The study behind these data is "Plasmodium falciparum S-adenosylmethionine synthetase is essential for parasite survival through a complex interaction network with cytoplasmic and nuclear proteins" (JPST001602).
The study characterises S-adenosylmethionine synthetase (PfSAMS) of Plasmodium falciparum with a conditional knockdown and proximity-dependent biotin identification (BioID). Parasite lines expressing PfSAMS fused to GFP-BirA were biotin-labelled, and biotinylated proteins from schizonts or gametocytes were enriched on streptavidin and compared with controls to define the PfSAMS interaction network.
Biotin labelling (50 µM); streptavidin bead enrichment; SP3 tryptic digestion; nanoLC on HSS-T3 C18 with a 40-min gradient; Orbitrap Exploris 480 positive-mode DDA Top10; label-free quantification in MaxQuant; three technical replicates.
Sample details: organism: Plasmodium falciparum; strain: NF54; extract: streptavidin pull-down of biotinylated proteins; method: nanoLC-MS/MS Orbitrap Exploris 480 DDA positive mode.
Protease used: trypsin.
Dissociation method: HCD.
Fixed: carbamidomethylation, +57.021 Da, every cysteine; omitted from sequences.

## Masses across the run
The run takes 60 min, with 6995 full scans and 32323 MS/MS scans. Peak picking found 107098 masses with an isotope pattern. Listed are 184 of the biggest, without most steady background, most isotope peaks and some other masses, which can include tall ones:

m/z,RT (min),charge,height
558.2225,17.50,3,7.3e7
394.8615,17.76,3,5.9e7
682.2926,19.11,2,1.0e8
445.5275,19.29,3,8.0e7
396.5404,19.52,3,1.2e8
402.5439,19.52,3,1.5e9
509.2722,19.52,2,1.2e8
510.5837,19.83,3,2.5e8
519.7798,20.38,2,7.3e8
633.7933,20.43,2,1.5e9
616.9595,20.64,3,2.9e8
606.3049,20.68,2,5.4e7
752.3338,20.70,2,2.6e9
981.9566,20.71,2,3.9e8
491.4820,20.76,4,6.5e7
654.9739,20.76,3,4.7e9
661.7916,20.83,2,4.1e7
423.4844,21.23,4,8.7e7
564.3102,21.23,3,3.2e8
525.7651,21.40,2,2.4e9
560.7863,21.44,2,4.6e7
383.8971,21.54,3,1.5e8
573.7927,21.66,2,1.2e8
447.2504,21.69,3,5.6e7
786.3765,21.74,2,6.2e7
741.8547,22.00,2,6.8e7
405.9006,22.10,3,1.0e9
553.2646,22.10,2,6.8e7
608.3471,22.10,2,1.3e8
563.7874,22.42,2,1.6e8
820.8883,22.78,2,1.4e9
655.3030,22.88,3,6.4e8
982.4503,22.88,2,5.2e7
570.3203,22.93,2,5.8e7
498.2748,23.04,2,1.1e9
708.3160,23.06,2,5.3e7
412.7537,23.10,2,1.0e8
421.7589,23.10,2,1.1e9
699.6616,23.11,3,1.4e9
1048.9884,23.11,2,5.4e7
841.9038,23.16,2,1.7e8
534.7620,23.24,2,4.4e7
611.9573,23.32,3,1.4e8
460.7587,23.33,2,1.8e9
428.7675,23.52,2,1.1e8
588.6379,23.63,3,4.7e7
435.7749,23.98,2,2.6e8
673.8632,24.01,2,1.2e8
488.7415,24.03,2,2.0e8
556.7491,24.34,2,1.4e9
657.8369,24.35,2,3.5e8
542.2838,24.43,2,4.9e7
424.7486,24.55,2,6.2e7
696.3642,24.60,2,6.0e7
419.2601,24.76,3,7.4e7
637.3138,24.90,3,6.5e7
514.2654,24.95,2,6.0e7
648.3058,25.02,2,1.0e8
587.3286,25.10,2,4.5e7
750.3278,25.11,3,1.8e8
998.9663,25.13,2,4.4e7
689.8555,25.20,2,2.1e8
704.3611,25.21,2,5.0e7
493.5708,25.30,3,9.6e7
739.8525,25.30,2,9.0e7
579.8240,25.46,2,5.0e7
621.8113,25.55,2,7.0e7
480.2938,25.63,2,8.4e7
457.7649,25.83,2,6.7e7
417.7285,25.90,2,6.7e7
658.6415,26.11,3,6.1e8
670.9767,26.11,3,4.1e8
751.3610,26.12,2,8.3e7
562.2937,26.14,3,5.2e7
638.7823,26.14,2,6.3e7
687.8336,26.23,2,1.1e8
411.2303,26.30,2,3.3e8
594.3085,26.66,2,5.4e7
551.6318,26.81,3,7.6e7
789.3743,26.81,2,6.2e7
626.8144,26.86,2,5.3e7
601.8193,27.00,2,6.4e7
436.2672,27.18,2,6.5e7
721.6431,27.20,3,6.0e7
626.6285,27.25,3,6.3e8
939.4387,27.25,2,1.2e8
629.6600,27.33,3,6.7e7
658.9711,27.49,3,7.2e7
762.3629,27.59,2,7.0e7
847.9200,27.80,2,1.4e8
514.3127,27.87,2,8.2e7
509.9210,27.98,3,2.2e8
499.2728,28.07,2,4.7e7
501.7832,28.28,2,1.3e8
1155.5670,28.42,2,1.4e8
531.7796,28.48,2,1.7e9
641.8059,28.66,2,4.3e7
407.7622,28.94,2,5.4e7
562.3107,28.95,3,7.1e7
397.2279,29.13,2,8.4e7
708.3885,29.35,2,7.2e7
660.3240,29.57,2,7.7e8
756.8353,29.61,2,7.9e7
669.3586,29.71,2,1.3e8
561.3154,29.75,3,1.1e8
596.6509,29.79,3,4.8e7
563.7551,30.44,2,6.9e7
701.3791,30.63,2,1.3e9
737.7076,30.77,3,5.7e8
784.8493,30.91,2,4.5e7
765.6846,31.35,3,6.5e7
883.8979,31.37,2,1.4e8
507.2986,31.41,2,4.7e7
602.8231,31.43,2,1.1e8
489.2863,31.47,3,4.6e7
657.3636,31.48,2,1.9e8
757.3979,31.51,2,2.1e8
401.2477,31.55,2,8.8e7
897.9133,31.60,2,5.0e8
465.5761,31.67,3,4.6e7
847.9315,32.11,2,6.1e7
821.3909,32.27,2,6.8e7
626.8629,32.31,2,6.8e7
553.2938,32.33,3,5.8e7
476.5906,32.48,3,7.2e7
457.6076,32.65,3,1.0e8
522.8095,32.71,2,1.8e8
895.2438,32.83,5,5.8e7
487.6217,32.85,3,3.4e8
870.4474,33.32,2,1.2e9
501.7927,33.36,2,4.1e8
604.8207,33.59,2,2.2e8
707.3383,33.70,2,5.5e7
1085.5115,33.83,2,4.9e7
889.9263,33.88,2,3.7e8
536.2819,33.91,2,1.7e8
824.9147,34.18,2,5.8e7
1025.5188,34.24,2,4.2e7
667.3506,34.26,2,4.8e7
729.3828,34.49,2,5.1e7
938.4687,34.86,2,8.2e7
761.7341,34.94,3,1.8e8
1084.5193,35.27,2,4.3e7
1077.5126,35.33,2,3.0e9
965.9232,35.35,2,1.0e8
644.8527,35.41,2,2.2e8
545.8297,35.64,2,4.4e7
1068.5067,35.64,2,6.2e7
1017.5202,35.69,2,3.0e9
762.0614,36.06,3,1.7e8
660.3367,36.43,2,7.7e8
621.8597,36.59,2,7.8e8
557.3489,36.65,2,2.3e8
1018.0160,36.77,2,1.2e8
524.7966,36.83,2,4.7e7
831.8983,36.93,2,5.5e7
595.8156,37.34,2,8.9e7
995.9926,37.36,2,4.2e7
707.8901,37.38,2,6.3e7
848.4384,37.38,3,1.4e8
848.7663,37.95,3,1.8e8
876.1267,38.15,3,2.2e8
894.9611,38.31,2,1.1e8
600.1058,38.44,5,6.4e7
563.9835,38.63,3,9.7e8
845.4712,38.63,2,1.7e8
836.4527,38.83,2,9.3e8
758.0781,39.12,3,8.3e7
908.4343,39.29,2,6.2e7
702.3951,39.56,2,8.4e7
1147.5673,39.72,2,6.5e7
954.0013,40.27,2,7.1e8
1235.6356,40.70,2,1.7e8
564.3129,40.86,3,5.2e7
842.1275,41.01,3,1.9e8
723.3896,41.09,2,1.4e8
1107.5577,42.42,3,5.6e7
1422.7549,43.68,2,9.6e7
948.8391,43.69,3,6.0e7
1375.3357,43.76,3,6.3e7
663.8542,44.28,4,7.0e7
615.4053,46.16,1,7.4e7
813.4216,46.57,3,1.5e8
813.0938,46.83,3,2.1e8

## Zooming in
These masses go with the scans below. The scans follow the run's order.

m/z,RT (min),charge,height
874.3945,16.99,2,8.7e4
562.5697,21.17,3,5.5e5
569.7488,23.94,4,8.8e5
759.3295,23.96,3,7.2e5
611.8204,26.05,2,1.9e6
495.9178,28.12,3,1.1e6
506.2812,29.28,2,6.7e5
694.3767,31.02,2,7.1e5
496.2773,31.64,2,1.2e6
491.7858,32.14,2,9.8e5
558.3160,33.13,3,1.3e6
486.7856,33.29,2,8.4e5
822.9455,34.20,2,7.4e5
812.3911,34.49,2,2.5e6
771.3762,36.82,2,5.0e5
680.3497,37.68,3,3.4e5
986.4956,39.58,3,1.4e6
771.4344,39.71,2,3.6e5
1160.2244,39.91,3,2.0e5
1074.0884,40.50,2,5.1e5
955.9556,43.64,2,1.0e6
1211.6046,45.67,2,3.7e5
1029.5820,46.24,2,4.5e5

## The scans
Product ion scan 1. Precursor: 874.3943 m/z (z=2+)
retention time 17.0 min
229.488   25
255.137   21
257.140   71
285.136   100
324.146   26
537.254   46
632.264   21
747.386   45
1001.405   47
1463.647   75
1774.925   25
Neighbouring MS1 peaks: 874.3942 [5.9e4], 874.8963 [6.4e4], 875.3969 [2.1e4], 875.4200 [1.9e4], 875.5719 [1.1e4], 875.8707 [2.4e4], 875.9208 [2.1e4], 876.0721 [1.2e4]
Top candidate: HFSEQEDQPISDTSK
Conf.: tentative
Runners-up: none in contention
Peak assignments: 285.136 is b2, 1463.647 is y13, 257.140 is a2, 1001.405 is b8, 537.254 is y5, 747.386 is y7

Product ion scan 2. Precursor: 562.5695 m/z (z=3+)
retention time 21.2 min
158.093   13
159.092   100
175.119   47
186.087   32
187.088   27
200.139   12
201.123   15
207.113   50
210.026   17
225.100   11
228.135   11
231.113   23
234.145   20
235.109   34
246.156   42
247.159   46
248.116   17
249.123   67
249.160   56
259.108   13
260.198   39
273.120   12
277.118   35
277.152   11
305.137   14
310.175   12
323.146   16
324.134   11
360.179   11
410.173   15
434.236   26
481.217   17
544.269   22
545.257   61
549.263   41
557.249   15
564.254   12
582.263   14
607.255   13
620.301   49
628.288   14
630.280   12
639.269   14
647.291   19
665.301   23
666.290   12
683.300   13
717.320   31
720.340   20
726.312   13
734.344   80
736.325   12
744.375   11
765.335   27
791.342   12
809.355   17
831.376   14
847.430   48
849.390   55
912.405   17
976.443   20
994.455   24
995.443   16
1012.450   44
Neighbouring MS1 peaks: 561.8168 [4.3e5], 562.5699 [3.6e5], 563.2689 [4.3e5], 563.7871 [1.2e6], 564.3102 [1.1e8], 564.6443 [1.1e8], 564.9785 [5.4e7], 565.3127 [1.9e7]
Top candidate: YASSDSYFHACYSK
Conf.: good
Runners-up: none in contention
Peak assignments: 207.113 is a2, 235.109 is b2, 765.335 is y6, 234.145 is y2, 912.405 is y7, 557.249 is y4, 628.288 is y5, 639.269 is y10^2, 726.312 is y12^2

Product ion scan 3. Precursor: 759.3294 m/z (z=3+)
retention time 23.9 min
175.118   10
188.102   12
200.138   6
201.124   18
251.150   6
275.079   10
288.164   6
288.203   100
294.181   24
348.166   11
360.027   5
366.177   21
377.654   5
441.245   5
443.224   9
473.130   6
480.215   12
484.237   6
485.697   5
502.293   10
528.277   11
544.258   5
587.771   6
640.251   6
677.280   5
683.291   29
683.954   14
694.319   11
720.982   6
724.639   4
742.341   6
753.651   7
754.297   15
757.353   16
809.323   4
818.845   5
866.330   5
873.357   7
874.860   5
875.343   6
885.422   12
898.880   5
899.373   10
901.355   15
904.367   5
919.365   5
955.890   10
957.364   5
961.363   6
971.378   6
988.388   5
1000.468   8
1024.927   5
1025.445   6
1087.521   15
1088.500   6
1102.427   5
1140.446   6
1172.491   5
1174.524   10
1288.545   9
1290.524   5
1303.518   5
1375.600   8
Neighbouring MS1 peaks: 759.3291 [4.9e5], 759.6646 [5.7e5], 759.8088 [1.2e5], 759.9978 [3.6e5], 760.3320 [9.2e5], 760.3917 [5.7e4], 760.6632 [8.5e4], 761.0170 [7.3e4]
Top candidate: DLHNCNFSNSSDKNDSFFK
Conf.: firm
Runners-up: none in contention
Peak assignments: 683.291 is y17^3, 294.181 is y2, 366.177 is b3, 201.124 is a2, 757.353 is y6, 1087.521 is y9, 754.297 is b6, 901.355 is b7, 480.215 is b4, 528.277 is y4, 348.166 is b3-H2O, 1174.524 is y10, 275.079 is int(NC), 955.890 is y16^2, 443.224 is y7^2, 1000.468 is y8, 1375.600 is y12, 753.651 is precursor-NH3^3, 251.150 is int(LH), 640.251 is b5, 971.378 is b8-NH3, 587.771 is y10^2, 720.982 is y18^3, 874.860 is b15^2, 866.330 is b15-NH3^2, 544.258 is y9^2, 1102.427 is b9, 377.654 is b6^2, 898.880 is y15^2, 485.697 is b8-H2O^2, 441.245 is y3, 988.388 is b8

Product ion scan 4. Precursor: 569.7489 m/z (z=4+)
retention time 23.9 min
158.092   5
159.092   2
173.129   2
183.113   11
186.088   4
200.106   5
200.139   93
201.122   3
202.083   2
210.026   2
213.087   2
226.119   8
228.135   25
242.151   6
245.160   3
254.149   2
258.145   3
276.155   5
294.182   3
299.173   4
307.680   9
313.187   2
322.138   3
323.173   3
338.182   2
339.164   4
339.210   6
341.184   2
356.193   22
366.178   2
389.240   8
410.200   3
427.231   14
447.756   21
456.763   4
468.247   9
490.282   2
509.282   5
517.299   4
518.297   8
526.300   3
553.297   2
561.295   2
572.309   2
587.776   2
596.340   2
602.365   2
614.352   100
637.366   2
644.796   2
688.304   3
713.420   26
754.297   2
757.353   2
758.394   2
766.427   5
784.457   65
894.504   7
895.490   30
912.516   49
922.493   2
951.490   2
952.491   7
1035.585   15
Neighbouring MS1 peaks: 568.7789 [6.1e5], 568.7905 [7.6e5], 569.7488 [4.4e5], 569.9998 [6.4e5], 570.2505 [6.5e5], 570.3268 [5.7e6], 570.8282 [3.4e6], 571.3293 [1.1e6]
The same neutral mass as scan 3, at another charge and at about the same time. Shared peaks include that scan's b3, b6, y2, y6 and y10^2.
Top candidate: DLHNCNFSNSSDKNDSFFK
Conf.: good
Runners-up: none in contention
Peak assignments: 201.122 is a2, 294.182 is y2, 688.304 is y12^2, 587.776 is y10^2, 338.182 is a3, 644.796 is y11^2, 757.353 is y6, 754.297 is b6, 366.178 is b3
Further peaks fit a co-eluting peptide: NLQAVPQIEK/2 at m/z 570.33, with 228.135 is b2, 276.155 is y2, 356.193 is b3, 389.240 is y3, 427.231 is b4, 517.299 is y4, 526.300 is b5, 614.352 is y5, 713.420 is y6, 784.457 is y7, 912.516 is y8

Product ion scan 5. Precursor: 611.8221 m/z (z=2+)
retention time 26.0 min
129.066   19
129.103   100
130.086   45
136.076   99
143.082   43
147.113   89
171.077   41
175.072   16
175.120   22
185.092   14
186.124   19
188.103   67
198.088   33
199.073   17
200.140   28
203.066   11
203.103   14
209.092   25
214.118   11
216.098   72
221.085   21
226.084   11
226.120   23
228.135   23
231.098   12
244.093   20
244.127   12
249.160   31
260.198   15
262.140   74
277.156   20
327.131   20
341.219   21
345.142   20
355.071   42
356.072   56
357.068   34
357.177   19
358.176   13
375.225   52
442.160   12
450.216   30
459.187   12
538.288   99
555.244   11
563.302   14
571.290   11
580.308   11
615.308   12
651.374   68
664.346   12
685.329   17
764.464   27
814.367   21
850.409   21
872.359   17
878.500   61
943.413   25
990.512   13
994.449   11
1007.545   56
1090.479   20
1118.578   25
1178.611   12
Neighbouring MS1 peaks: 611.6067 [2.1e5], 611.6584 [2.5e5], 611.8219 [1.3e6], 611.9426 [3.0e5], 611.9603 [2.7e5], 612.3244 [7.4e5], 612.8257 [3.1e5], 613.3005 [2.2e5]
Top candidate: NTENIIYIDK
Conf.: firm
Runners-up: none in contention
Peak assignments: 129.103 is y1-H2O, 136.076 is imm Y, 538.288 is y4, 147.113 is y1, 262.140 is y2, 216.098 is b2, 651.374 is y5, 188.103 is a2, 878.500 is y7, 1007.545 is y8, 375.225 is y3, 130.086 is y1-NH3, 198.088 is b2-H2O, 249.160 is int(IY-CO), 200.140 is int(NI-CO), 764.464 is y6, 228.135 is int(NI), 341.219 is int(NII), 327.131 is b3-H2O, 244.093 is int(EN), 345.142 is b3, 277.156 is int(IY), 357.177 is int(ENI), 199.073 is b2-NH3, 203.103 is int(TE-CO), 990.512 is y8-NH3, 442.160 is b4-NH3, 231.098 is int(TE), 244.127 is y2-H2O, 459.187 is b4, 555.244 is b5-NH3, 226.084 is int(EN-H2O)

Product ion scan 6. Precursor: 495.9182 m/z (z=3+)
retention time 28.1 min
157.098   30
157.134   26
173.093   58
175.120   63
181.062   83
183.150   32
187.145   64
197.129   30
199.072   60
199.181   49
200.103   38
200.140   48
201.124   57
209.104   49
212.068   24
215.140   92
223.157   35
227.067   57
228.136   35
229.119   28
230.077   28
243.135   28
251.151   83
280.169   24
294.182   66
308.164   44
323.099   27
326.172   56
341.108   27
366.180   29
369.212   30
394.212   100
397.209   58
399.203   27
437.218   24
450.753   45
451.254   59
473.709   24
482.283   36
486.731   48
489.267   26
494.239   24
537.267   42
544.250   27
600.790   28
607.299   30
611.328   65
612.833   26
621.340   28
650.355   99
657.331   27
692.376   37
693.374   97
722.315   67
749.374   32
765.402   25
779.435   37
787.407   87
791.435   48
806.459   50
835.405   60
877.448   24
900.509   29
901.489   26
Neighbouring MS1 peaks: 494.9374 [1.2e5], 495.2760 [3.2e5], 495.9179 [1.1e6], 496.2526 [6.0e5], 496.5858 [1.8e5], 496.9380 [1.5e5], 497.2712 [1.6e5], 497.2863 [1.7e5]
Top candidate: EDNNIIHLNEFK
Conf.: firm
Runners-up: none in contention
Peak assignments: 394.212 is y6^2, 650.355 is y5, 787.407 is y6, 294.182 is y2, 227.067 is b2-H2O, 450.753 is y7^2, 537.267 is y4, 900.509 is y7, 621.340 is y10^2, 341.108 is b3-H2O, 612.833 is y10-NH3^2, 494.239 is int(HLNE)

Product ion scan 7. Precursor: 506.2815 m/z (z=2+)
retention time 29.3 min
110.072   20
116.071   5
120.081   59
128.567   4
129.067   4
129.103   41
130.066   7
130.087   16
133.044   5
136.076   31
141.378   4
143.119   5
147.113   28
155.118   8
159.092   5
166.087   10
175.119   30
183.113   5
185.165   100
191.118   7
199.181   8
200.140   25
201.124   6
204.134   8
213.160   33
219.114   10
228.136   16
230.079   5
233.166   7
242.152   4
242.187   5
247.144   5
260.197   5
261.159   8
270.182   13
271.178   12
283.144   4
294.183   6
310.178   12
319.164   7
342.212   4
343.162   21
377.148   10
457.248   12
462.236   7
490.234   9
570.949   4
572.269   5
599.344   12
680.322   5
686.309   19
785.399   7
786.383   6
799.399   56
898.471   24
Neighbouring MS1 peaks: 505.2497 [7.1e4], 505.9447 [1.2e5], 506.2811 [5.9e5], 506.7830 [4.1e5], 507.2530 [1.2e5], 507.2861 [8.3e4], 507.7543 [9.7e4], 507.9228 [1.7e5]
Top candidate: IVLNDFYK
Conf.: firm
Runners-up: none in contention
Peak assignments: 185.165 is a2, 120.081 is imm F, 799.399 is y6, 129.103 is y1-H2O, 213.160 is b2, 136.076 is imm Y, 147.113 is y1, 200.140 is int(LN-CO), 898.471 is y7, 343.162 is int(LND), 686.309 is y5, 228.136 is int(LN), 130.087 is y1-NH3, 310.178 is y2, 457.248 is y3, 377.148 is int(NDF), 490.234 is int(LNDF), 572.269 is y4, 230.079 is int(ND)

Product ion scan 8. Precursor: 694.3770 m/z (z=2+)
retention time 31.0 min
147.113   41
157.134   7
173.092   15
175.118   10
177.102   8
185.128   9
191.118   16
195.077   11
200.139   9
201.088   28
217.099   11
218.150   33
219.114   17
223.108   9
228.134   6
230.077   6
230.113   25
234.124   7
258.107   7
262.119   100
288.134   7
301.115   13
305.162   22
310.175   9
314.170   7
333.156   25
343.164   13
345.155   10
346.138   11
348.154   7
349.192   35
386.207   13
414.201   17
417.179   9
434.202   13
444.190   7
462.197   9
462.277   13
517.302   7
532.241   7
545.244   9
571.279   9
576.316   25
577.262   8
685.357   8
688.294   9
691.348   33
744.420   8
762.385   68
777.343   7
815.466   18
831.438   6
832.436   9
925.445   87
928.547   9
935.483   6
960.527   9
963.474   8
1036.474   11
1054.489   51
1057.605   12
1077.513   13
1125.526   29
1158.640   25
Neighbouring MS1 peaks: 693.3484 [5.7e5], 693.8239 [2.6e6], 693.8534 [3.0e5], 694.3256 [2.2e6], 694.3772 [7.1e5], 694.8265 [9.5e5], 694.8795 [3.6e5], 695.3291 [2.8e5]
Top candidate: TQTELANLLQEK
Conf.: good
Runners-up: none in contention
Peak assignments: 147.113 is y1, 1158.640 is y10, 230.113 is b2, 815.466 is y7, 386.207 is y3-H2O, 1057.605 is y9, 928.547 is y8, 744.420 is y6, 517.302 is y4
Further peaks fit a co-eluting peptide: GGFAEYADNLMAK/2 at m/z 693.82, with 218.150 is y2, 262.119 is b3, 333.156 is b4, 349.192 is y3, 462.197 is b5, 462.277 is y4, 576.316 is y5, 691.348 is y6, 762.385 is y7, 925.445 is y8, 1054.489 is y9, 1125.526 is y10

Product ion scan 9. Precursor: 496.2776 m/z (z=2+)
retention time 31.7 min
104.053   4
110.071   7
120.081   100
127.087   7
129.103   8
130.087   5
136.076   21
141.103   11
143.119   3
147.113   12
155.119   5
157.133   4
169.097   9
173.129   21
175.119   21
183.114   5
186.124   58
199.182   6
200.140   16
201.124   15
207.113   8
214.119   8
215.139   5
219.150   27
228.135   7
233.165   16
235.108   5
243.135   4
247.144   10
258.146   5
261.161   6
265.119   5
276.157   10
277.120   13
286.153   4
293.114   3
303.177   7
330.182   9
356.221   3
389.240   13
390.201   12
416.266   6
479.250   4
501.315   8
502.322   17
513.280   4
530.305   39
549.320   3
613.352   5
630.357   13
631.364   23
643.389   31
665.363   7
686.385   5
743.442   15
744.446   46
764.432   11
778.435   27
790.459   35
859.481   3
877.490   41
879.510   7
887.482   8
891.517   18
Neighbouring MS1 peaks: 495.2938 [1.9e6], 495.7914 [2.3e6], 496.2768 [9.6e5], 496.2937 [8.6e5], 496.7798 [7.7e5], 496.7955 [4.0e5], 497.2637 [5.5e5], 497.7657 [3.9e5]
Top candidate: NVFEIIEK
Conf.: firm
Runners-up: none in contention
Peak assignments: 120.081 is imm F, 186.124 is a2, 877.490 is y7, 778.435 is y6, 631.364 is y5, 502.322 is y4, 389.240 is y3, 390.201 is int(FEI), 147.113 is y1, 276.157 is y2, 129.103 is y1-H2O, 214.119 is b2, 130.087 is y1-NH3, 613.352 is y5-H2O, 258.146 is y2-H2O, 859.481 is y7-H2O, 356.221 is int(EII)

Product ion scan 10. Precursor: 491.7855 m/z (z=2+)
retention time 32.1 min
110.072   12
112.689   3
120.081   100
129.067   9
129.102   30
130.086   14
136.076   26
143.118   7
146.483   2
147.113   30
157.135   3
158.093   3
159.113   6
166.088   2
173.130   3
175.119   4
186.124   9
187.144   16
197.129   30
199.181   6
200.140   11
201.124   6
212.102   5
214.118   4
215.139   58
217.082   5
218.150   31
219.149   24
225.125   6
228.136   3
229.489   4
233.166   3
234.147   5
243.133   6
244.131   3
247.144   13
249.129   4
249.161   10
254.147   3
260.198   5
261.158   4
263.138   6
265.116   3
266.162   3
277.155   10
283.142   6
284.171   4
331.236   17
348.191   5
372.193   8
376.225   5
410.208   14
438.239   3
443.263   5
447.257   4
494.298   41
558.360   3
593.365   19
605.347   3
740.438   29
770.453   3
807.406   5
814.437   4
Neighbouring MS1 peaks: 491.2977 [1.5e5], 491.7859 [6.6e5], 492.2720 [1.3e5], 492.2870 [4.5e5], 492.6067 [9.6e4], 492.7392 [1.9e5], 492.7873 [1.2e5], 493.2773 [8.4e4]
Top candidate: EIFVYLAK
Conf.: firm
Runners-up: none in contention
Peak assignments: 120.081 is imm F, 215.139 is a2, 494.298 is y4, 218.150 is y2, 129.102 is y1-H2O, 147.113 is y1, 740.438 is y6, 136.076 is imm Y, 219.149 is int(FV-CO), 593.365 is y5, 331.236 is y3, 410.208 is int(FVY), 130.086 is y1-NH3, 247.144 is int(FV), 200.140 is y2-H2O, 277.155 is int(YL), 249.161 is int(YL-CO), 372.193 is b3-H2O, 263.138 is int(VY), 201.124 is y2-NH3, 243.133 is b2, 225.125 is b2-H2O, 376.225 is int(VYL), 348.191 is int(YLA), 261.158 is int(IF), 447.257 is int(VYLA), 233.166 is int(IF-CO)

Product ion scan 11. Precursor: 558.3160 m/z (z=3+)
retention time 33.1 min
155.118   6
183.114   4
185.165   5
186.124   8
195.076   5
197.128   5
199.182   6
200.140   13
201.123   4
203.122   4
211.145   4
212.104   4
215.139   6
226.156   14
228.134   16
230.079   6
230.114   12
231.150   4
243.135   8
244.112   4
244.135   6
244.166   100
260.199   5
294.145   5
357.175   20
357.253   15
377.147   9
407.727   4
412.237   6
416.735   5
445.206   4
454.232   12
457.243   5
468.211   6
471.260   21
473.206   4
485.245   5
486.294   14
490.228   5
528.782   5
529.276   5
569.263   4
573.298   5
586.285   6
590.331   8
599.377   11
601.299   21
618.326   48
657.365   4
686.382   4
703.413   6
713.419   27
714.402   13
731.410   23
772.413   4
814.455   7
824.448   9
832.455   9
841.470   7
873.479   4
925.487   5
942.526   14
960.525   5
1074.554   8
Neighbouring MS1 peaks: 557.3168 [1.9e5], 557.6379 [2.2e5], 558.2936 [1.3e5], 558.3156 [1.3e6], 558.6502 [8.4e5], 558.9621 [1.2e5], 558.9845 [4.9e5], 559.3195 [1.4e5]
Top candidate: KLDNFLTQNIEIPK
Conf.: firm
Runners-up: none in contention
Peak assignments: 244.166 is y2, 618.326 is b5, 713.419 is y6, 731.410 is b6, 601.299 is b5-NH3, 471.260 is b4, 357.175 is int(NIE), 228.134 is int(NI), 357.253 is y3, 942.526 is y8, 486.294 is y4, 226.156 is y2-H2O, 200.140 is int(NI-CO), 230.114 is int(TQ), 454.232 is b4-NH3, 599.377 is y5, 377.147 is int(DNF), 824.448 is y7-NH3, 832.455 is b7, 590.331 is a5, 1074.554 is b9, 243.135 is int(IE), 841.470 is y7, 814.455 is b7-H2O, 230.079 is int(DN), 412.237 is y7-H2O^2, 215.139 is int(LT), 703.413 is a6, 960.525 is b8, 490.228 is int(LDNF), 457.243 is int(LTQN), 925.487 is y8-NH3, 529.276 is b9-NH3^2, 197.128 is int(LT-H2O), 416.735 is b7^2, 528.782 is b9-H2O^2, 407.727 is b7-H2O^2, 211.145 is int(IP), 212.104 is int(TQ-H2O)

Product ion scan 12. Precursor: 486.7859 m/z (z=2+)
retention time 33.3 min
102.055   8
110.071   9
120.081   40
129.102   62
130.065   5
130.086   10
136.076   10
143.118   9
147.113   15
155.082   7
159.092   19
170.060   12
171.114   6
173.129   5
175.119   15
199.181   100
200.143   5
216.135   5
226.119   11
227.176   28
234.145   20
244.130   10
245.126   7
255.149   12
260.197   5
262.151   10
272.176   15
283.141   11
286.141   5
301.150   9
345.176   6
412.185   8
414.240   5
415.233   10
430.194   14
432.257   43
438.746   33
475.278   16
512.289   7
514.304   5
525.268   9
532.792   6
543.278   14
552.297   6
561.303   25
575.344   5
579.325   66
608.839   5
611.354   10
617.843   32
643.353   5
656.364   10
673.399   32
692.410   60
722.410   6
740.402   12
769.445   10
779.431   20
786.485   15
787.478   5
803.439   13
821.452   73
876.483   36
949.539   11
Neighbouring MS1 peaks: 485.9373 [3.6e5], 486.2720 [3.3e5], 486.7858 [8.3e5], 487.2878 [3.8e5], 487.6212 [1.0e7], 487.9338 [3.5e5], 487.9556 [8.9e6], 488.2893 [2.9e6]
Top candidate: WINKIGNK
Conf.: good
Runners-up: none in contention
Peak assignments: 129.102 is y1-H2O, 673.399 is y6, 159.092 is imm W, 147.113 is y1, 786.485 is y7, 272.176 is a2, 244.130 is y2-NH3, 130.086 is y1-NH3, 769.445 is y7-NH3, 656.364 is y6-NH3, 301.150 is y3-NH3, 414.240 is y4-NH3, 216.135 is y4^2
Further peaks fit a co-eluting peptide: LIIGDKEIFGISR/3 at m/z 487.62, with 175.119 is y1, 227.176 is b2, 262.151 is y2, 432.257 is y4, 579.325 is y5, 692.410 is y6, 821.452 is y7

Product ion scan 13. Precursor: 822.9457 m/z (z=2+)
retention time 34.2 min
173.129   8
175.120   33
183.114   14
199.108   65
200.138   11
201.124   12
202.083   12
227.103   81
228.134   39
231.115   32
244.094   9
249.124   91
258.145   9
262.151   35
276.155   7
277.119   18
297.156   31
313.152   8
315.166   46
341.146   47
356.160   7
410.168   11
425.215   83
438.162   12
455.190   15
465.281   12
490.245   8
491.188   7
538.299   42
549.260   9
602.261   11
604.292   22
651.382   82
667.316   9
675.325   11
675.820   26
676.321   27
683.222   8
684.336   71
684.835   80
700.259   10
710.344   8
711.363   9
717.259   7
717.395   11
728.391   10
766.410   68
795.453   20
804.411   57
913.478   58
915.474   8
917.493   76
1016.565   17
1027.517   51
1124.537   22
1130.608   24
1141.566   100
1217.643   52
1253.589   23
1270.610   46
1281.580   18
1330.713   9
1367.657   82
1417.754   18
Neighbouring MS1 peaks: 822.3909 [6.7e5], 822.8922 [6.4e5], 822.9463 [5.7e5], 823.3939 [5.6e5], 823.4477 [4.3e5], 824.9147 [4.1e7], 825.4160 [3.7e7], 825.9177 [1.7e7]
Top candidate: INSLSNVLSLNDVEK
Conf.: firm
Runners-up: none in contention
Peak assignments: 917.493 is y8, 766.410 is y14^2, 804.411 is y7, 1217.643 is y11, 315.166 is b3, 228.134 is b2, 297.156 is b3-H2O, 1130.608 is y10, 604.292 is y5, 1417.754 is y13, 1016.565 is y9, 200.138 is a2, 728.391 is b7, 258.145 is y2-H2O, 1330.713 is y12, 711.363 is b7-NH3, 490.245 is y4, 276.155 is y2
Further peaks fit a co-eluting peptide: EFPENNFDLIYSR/2 at m/z 822.39, with 175.120 is y1, 262.151 is y2, 277.119 is b2, 425.215 is y3, 538.299 is y4, 651.382 is y5, 913.478 is y7, 1027.517 is y8, 1141.566 is y9, 1270.610 is y10, 1367.657 is y11

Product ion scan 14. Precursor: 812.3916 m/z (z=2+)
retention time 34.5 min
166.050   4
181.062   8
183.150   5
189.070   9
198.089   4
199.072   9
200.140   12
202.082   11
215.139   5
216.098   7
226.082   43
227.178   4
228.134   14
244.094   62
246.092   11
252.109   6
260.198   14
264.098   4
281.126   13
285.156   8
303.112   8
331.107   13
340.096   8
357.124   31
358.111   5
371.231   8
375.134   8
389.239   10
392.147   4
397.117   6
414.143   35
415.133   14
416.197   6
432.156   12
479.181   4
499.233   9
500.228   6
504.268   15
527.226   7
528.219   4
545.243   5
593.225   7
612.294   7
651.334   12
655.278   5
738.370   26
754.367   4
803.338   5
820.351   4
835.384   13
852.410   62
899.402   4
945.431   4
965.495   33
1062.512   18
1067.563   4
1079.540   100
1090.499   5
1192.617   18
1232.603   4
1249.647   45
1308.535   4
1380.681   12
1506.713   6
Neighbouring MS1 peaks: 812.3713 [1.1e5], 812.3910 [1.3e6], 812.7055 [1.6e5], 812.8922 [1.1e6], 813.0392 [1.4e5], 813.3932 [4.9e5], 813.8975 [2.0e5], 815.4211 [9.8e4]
Top candidate: ENMGININSFDELK
Conf.: firm
Runners-up: none in contention
Peak assignments: 1079.540 is y9, 852.410 is y7, 244.094 is b2, 1249.647 is y11, 226.082 is b2-H2O, 414.143 is b4-H2O, 965.495 is y8, 357.124 is b3-H2O, 738.370 is y6, 1062.512 is y9-NH3, 1192.617 is y10, 504.268 is y4, 228.134 is int(IN), 260.198 is y2, 415.133 is b4-NH3, 835.384 is y7-NH3, 432.156 is b4, 1380.681 is y12, 651.334 is y5, 200.140 is int(IN-CO), 246.092 is int(NM), 202.082 is int(NS), 389.239 is y3, 189.070 is int(MG), 371.231 is y3-H2O, 285.156 is int(GIN), 303.112 is int(NMG), 375.134 is b3, 216.098 is a2, 527.226 is b5-H2O, 416.197 is int(NMGI), 358.111 is b3-NH3, 545.243 is b5, 392.147 is int(FDE), 528.219 is b5-NH3, 479.181 is int(SFDE)

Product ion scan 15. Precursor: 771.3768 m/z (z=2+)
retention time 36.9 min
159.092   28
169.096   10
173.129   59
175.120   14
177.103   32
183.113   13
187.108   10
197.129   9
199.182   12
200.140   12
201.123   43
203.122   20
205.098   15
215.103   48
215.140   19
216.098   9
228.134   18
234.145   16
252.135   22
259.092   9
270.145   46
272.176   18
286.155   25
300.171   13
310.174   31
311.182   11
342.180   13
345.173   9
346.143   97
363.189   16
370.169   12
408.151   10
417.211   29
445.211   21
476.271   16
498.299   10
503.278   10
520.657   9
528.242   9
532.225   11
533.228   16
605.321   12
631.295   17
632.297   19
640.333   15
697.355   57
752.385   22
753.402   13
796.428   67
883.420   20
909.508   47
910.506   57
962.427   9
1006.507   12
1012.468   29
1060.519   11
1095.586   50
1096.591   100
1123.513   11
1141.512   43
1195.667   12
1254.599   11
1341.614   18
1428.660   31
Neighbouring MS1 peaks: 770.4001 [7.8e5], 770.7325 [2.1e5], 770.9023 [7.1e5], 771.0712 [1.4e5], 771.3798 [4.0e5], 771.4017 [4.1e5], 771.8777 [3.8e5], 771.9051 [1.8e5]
Top candidate: ISSLEEMFEIESK
Conf.: firm
Runners-up: none in contention
Peak assignments: 173.129 is a2, 270.145 is b3-H2O, 201.123 is b2, 1141.512 is y9, 1428.660 is y12, 1012.468 is y8, 752.385 is y6, 883.420 is y7, 1341.614 is y11, 476.271 is y4, 363.189 is y3, 234.145 is y2, 183.113 is b2-H2O, 605.321 is y5, 1123.513 is y9-H2O, 1254.599 is y10, 345.173 is y3-H2O
Further peaks fit a co-eluting peptide: VDMVWIVGGSSVYK/2 at m/z 770.40, with 215.103 is b2, 310.174 is y2, 346.143 is b3, 445.211 is b4, 631.295 is b5, 640.333 is y6, 697.355 is y7, 909.508 is y9, 1095.586 is y10

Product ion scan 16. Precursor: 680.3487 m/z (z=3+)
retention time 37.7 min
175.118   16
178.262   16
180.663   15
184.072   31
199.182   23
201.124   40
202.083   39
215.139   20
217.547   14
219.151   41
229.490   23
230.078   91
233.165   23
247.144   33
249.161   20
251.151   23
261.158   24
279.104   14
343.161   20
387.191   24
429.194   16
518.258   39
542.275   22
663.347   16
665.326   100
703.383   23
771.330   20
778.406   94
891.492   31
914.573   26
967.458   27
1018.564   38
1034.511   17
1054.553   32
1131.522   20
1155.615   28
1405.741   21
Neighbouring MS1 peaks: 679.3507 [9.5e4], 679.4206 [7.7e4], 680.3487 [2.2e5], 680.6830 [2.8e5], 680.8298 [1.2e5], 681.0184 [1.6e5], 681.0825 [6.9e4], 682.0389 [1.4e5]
Top candidate: NDIYQHLTYIIFNQEK
Conf.: firm
Runners-up: none in contention
Peak assignments: 665.326 is y5, 778.406 is y6, 230.078 is b2, 518.258 is y4, 202.083 is a2, 1054.553 is y8, 891.492 is y7, 1155.615 is y9, 967.458 is b8-H2O, 261.158 is int(IF), 387.191 is y3-NH3, 251.151 is int(HL), 233.165 is int(IF-CO), 703.383 is y11^2, 542.275 is int(IYQH), 1405.741 is y11, 771.330 is b6, 1131.522 is b9-NH3, 343.161 is b3, 215.139 is int(LT)

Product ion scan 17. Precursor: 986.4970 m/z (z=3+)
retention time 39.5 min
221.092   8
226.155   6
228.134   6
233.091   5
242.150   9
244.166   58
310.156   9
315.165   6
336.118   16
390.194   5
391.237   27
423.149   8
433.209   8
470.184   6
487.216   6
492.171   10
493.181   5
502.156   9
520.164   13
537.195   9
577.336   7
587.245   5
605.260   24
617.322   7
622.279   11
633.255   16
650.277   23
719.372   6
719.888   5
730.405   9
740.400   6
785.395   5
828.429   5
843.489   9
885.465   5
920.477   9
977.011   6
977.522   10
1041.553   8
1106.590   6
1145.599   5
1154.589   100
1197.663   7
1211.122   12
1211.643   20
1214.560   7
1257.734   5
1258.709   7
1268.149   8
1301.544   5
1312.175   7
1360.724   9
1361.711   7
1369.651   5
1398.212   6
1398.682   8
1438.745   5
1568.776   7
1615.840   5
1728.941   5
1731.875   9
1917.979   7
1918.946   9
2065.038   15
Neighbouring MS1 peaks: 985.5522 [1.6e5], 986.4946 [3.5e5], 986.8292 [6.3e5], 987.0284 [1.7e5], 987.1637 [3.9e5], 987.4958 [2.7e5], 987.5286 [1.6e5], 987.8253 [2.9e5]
Top candidate: YGDSNLPEEIAIRPTSETIMYSVFPK
Conf.: firm
Runners-up: none in contention
Peak assignments: 1154.589 is y20^2, 244.166 is y2, 391.237 is y3, 650.277 is b6, 336.118 is b3, 633.255 is b6-NH3, 2065.038 is y18-NH3, 520.164 is b5-NH3, 1211.122 is y21^2, 622.279 is a6, 977.522 is y17^2 13C, 920.477 is y16^2, 537.195 is b5, 1268.149 is y22^2, 221.092 is b2, 423.149 is b4, 1041.553 is y18^2, 577.336 is y5, 977.011 is y17^2, 740.400 is y6, 228.134 is int(NL), 315.165 is int(SNL), 226.155 is y2-H2O, 828.429 is y14^2, 1145.599 is y20-H2O^2

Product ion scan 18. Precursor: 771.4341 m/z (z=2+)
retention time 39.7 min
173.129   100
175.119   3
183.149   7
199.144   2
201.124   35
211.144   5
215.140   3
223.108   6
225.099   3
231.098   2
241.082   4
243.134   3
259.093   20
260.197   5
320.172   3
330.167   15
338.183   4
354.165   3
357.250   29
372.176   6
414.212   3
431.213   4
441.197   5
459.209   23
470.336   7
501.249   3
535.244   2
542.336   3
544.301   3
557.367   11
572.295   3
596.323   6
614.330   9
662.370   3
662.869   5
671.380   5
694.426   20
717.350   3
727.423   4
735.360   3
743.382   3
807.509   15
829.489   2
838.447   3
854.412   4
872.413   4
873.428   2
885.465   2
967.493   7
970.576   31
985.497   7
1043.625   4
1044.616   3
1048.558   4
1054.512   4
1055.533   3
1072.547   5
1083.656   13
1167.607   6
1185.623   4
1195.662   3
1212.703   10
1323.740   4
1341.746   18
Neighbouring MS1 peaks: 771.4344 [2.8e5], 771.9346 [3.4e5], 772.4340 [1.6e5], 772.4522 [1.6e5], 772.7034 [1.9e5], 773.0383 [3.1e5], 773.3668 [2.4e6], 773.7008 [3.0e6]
Top candidate: SIEEIYLHSLPIK
Conf.: firm
Runners-up: none in contention
Peak assignments: 173.129 is a2, 201.124 is b2, 970.576 is y8, 357.250 is y3, 459.209 is b4, 694.426 is y6, 259.093 is int(EE), 1341.746 is y11, 330.167 is b3, 807.509 is y7, 1083.656 is y9, 557.367 is y5, 1212.703 is y10, 470.336 is y4, 985.497 is b8, 183.149 is int(LP-CO), 967.493 is b8-H2O, 1167.607 is b10-H2O, 372.176 is int(IEE), 671.380 is y11^2, 211.144 is int(LP), 1072.547 is b9, 260.197 is y2, 662.869 is y11-NH3^2, 441.197 is b4-H2O, 1054.512 is b9-H2O, 241.082 is int(EE-H2O), 431.213 is a4, 338.183 is int(LHS), 1323.740 is y11-H2O, 1185.623 is b10, 243.134 is int(IE), 735.360 is b6, 225.099 is int(HS), 542.336 is y9^2, 215.140 is int(IE-CO), 717.350 is b6-H2O, 572.295 is b5, 414.212 is int(YLH), 662.370 is y11-H2O^2, 501.249 is int(YLHS), 1195.662 is y10-NH3, 354.165 is int(IEE-H2O), 320.172 is int(LHS-H2O), 544.301 is a5, 535.244 is int(EEIY), 231.098 is int(EE-CO)

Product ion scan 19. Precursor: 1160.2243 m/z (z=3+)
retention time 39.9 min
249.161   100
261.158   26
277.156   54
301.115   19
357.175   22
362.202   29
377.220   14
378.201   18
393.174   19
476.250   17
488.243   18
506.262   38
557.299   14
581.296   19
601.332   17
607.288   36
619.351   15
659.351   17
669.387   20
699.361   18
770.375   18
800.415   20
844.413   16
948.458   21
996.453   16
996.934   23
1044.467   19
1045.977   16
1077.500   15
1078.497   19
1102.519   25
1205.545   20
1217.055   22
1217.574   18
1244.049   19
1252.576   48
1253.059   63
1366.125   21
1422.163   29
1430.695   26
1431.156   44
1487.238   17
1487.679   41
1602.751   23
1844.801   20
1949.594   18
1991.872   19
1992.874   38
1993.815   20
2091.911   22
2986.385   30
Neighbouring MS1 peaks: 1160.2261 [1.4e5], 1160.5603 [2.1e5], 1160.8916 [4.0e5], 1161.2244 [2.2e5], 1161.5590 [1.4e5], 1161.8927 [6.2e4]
Top candidate: IYTQIENIANDIVFCHNDLQENNIMNTNK
Conf.: firm
Runners-up: none in contention
Peak assignments: 249.161 is a2, 277.156 is b2, 1252.576 is y21^2, 506.262 is b4, 1992.874 is y16 13C, 607.288 is y5, 2986.385 is b25-NH3, 1422.163 is y24-NH3^2, 362.202 is y3, 261.158 is y2, 1102.519 is y18^2, 357.175 is int(IEN), 1217.055 is y20^2, 948.458 is y8, 1366.125 is y23^2, 1205.545 is y10, 1844.801 is y15, 301.115 is int(AND), 1991.872 is y16, 1078.497 is y9 13C, 1244.049 is y21-NH3^2, 393.174 is int(YTQ), 488.243 is b4-H2O, 378.201 is b3, 601.332 is b5-H2O, 476.250 is y4, 1045.977 is y17^2, 996.453 is y16^2, 844.413 is b7-H2O, 619.351 is b5, 1077.500 is y9

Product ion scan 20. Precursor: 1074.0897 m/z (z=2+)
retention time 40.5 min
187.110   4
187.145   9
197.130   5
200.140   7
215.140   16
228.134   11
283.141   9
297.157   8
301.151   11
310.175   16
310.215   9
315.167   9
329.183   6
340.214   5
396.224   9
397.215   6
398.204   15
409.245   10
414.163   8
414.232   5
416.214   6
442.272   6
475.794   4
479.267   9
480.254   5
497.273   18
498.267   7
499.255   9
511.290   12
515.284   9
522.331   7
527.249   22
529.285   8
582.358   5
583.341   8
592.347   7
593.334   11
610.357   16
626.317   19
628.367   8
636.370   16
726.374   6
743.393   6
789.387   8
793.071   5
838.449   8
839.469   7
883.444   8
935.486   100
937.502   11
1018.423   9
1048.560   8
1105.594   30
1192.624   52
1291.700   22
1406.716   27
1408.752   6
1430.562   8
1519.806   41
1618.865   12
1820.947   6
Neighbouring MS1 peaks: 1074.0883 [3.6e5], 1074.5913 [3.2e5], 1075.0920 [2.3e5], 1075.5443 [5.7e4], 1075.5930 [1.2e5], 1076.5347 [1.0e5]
Top candidate: ITLNSVLDVSGLPSDNIVYK
Conf.: firm
Runners-up: none in contention
Peak assignments: 935.486 is y8, 1192.624 is y11, 1519.806 is y14, 1105.594 is y10, 1406.716 is y13, 527.249 is int(PSDNI), 1291.700 is y12, 626.317 is int(PSDNIV), 610.357 is b6-H2O, 310.175 is y2, 636.370 is y5, 215.140 is b2, 511.290 is b5-H2O, 1618.865 is y15, 228.134 is int(LN), 301.151 is int(NSV), 409.245 is y3, 315.167 is int(LNS), 310.215 is b3-H2O, 187.145 is a2, 283.141 is int(NSV-H2O), 414.163 is int(PSDN), 628.367 is b6, 297.157 is int(LNS-H2O), 1048.560 is y9, 200.140 is int(LN-CO), 522.331 is y4, 442.272 is b4, 416.214 is int(TLNS), 1820.947 is b18-NH3, 329.183 is int(TLN), 197.130 is b2-H2O, 187.110 is int(SV)

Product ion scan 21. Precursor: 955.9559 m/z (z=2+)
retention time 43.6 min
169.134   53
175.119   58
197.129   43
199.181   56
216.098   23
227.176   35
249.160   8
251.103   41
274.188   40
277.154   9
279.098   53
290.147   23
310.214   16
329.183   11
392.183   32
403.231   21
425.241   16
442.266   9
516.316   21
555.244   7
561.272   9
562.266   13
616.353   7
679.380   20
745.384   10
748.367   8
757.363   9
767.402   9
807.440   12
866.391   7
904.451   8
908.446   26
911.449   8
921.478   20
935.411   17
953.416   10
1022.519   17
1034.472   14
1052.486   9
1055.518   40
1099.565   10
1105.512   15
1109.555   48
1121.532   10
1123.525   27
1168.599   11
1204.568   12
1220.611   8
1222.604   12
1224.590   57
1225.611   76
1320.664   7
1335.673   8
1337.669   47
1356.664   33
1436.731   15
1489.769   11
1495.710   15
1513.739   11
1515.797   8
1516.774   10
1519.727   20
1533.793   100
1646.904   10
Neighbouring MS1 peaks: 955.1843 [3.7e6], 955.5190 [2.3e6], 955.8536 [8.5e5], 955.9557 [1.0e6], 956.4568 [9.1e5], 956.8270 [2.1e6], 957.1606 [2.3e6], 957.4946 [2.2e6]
Top candidate: DYLYMGLFYENLDVR
Conf.: firm
Runners-up: none in contention
Peak assignments: 175.119 is y1, 279.098 is b2, 251.103 is a2, 274.188 is y2, 1055.518 is y8, 1356.664 is y11, 392.183 is b3, 908.446 is y7, 1519.727 is y12, 1168.599 is y9, 745.384 is y6, 555.244 is b4

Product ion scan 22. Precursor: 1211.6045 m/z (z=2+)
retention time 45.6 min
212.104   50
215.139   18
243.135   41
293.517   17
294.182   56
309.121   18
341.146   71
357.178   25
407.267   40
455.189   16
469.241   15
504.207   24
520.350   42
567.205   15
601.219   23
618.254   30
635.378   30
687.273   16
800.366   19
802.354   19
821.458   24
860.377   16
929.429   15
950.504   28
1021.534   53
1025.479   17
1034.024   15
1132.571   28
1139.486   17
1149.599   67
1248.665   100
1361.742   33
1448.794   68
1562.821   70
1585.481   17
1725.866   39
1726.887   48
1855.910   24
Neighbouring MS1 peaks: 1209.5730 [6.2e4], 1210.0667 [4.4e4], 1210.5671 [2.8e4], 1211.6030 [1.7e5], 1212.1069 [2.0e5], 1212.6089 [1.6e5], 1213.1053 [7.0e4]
Top candidate: IENPNEYNSIVQAEWDIIFK
Conf.: firm
Runners-up: none in contention
Peak assignments: 1248.665 is y10, 341.146 is int(ENP), 1562.821 is y13, 1448.794 is y12, 1149.599 is y9, 294.182 is y2, 1021.534 is y8, 212.104 is int(NP), 520.350 is y4, 243.135 is b2, 407.267 is y3, 1361.742 is y11, 635.378 is y5, 618.254 is int(PNEYN), 950.504 is y7, 1132.571 is y9-NH3, 357.178 is b3, 504.207 is int(PNEY), 821.458 is y6, 215.139 is a2, 455.189 is int(ENPN), 860.377 is b7

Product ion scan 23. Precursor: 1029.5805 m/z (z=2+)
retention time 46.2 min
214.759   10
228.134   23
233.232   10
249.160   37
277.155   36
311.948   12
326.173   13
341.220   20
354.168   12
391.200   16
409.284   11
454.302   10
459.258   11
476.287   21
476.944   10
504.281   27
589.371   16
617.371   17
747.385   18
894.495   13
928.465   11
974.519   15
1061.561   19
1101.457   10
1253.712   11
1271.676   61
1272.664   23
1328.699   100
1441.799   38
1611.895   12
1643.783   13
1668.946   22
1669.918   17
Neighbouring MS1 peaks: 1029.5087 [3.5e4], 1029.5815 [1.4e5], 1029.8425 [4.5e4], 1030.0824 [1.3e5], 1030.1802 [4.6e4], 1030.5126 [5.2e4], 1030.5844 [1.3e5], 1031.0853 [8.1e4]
Top candidate: LYIGGLLGPLSNITEQELK
Conf.: firm
Runners-up: none in contention
Peak assignments: 1328.699 is y12, 1271.676 is y11, 1441.799 is y13, 249.160 is a2, 277.155 is b2, 504.281 is b5, 228.134 is int(NI), 1668.946 is y16, 476.287 is a5, 341.220 is int(IGGL), 1061.561 is y9, 747.385 is y6, 1669.918 is b16, 617.371 is b6, 589.371 is a6, 391.200 is int(YIGG), 974.519 is y8, 1611.895 is y15

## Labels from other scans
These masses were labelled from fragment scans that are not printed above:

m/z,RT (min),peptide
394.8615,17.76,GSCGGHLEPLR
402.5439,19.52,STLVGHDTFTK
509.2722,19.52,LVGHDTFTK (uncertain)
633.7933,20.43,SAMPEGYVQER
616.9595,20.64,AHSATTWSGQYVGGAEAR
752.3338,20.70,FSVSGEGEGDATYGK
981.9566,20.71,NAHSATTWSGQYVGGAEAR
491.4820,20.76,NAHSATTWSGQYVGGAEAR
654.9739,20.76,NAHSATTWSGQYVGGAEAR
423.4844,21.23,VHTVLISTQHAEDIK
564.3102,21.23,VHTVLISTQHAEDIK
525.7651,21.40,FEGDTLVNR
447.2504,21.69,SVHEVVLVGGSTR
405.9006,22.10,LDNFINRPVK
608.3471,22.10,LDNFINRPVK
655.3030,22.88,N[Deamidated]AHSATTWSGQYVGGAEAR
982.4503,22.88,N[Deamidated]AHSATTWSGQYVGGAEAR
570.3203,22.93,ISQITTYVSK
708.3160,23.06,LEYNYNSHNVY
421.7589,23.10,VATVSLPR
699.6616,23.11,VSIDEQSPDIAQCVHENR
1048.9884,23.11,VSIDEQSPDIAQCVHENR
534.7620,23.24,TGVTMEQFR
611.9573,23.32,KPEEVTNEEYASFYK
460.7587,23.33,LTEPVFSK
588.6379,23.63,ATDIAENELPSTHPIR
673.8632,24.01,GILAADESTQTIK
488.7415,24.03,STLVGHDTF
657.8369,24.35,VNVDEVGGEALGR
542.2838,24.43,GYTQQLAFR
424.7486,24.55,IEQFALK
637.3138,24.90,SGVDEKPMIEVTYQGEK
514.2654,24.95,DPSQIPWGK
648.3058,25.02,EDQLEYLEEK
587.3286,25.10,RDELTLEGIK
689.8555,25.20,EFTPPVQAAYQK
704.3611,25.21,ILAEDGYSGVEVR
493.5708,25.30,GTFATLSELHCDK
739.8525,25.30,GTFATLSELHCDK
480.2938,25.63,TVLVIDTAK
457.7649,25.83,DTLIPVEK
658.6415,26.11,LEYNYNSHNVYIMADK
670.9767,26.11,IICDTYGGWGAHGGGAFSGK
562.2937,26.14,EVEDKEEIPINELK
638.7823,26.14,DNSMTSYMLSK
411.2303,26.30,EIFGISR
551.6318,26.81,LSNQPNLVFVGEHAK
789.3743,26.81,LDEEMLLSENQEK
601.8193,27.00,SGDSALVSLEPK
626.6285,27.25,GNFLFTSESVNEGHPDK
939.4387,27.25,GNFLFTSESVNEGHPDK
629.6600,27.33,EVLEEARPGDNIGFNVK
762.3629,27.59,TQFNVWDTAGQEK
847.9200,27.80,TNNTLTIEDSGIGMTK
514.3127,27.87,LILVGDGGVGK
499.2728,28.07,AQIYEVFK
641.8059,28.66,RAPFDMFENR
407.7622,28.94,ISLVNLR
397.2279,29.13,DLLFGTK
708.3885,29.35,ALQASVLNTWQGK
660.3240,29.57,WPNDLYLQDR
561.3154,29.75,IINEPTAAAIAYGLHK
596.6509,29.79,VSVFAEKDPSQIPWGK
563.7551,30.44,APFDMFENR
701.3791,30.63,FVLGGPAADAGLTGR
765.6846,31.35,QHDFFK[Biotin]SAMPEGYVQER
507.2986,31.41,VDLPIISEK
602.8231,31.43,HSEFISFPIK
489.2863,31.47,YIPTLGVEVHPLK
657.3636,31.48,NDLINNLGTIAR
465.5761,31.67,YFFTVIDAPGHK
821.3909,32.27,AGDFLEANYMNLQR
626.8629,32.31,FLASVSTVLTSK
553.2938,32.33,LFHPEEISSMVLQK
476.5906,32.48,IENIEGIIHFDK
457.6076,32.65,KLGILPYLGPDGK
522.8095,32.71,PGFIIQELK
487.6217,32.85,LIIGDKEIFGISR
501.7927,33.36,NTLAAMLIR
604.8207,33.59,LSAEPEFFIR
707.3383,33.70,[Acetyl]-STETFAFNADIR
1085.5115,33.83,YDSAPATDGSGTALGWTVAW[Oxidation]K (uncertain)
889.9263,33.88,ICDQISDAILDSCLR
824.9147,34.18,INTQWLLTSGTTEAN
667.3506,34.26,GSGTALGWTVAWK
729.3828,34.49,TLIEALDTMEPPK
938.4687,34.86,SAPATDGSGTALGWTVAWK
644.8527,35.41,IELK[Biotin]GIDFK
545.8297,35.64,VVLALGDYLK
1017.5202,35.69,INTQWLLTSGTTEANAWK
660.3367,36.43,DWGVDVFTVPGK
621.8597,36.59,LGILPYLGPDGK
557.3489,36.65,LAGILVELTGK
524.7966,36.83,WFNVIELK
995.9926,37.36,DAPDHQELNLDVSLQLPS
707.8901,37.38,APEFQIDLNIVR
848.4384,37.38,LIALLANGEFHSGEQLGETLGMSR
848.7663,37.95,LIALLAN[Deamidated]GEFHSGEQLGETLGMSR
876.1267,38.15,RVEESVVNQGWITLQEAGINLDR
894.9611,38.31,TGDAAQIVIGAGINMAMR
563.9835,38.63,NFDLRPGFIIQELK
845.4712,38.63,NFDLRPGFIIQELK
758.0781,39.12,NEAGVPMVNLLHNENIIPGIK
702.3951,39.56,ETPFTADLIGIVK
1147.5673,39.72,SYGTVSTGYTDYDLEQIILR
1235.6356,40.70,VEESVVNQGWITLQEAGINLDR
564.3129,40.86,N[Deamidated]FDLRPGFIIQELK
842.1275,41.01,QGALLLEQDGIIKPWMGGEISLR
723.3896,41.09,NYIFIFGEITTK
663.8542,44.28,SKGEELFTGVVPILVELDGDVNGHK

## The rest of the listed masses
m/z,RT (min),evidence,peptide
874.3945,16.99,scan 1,HFSEQEDQPISDTSK (uncertain)
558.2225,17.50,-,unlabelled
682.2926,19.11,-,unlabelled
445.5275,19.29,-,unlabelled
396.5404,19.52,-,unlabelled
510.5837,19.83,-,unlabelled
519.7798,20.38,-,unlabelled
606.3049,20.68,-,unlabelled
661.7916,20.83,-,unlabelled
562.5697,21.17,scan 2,YASSDSYFHACYSK
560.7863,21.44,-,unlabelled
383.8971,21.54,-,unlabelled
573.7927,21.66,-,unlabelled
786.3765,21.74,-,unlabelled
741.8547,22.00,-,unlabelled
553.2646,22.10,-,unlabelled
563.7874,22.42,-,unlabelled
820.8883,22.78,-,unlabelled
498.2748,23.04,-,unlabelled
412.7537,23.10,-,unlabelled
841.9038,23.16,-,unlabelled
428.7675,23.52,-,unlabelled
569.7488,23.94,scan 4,DLHNCNFSNSSDKNDSFFK
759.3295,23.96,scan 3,DLHNCNFSNSSDKNDSFFK
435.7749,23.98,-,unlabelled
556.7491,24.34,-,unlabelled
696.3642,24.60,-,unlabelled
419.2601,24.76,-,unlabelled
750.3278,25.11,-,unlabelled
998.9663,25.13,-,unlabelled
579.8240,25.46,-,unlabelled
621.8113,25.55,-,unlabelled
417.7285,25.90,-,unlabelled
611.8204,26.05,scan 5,NTENIIYIDK
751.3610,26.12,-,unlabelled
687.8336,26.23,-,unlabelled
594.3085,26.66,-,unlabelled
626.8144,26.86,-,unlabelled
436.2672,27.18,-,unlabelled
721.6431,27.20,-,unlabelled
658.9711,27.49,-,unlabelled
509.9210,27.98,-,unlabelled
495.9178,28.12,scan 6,EDNNIIHLNEFK
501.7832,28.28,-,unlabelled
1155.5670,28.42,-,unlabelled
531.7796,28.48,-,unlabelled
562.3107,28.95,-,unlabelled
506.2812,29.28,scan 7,IVLNDFYK
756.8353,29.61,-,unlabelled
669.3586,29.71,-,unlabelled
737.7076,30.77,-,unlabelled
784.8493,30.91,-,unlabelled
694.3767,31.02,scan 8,TQTELANLLQEK
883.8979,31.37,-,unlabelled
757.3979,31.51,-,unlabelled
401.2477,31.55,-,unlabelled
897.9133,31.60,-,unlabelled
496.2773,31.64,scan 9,NVFEIIEK
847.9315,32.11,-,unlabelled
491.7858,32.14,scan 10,EIFVYLAK
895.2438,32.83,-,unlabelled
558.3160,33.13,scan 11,KLDNFLTQNIEIPK
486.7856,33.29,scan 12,WINKIGNK
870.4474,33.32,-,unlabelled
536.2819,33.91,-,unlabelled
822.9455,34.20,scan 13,INSLSNVLSLNDVEK
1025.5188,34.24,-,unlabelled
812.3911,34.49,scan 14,ENMGININSFDELK
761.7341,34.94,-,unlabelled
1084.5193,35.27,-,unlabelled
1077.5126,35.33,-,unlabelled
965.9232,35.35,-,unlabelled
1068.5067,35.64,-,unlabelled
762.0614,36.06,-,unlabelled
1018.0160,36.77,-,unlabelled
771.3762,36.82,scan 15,ISSLEEMFEIESK
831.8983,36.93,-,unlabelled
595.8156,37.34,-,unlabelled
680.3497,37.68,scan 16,NDIYQHLTYIIFNQEK
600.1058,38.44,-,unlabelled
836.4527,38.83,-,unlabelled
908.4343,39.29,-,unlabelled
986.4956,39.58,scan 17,YGDSNLPEEIAIRPTSETIMYSVFPK
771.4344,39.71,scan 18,SIEEIYLHSLPIK
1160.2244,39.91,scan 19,IYTQIENIANDIVFCHNDLQENNIMNTNK
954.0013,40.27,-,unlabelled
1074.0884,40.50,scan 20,ITLNSVLDVSGLPSDNIVYK
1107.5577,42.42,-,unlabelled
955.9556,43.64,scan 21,DYLYMGLFYENLDVR
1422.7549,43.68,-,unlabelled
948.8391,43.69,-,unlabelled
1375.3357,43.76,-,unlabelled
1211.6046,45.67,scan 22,IENPNEYNSIVQAEWDIIFK
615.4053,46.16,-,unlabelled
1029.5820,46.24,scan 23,LYIGGLLGPLSNITEQELK
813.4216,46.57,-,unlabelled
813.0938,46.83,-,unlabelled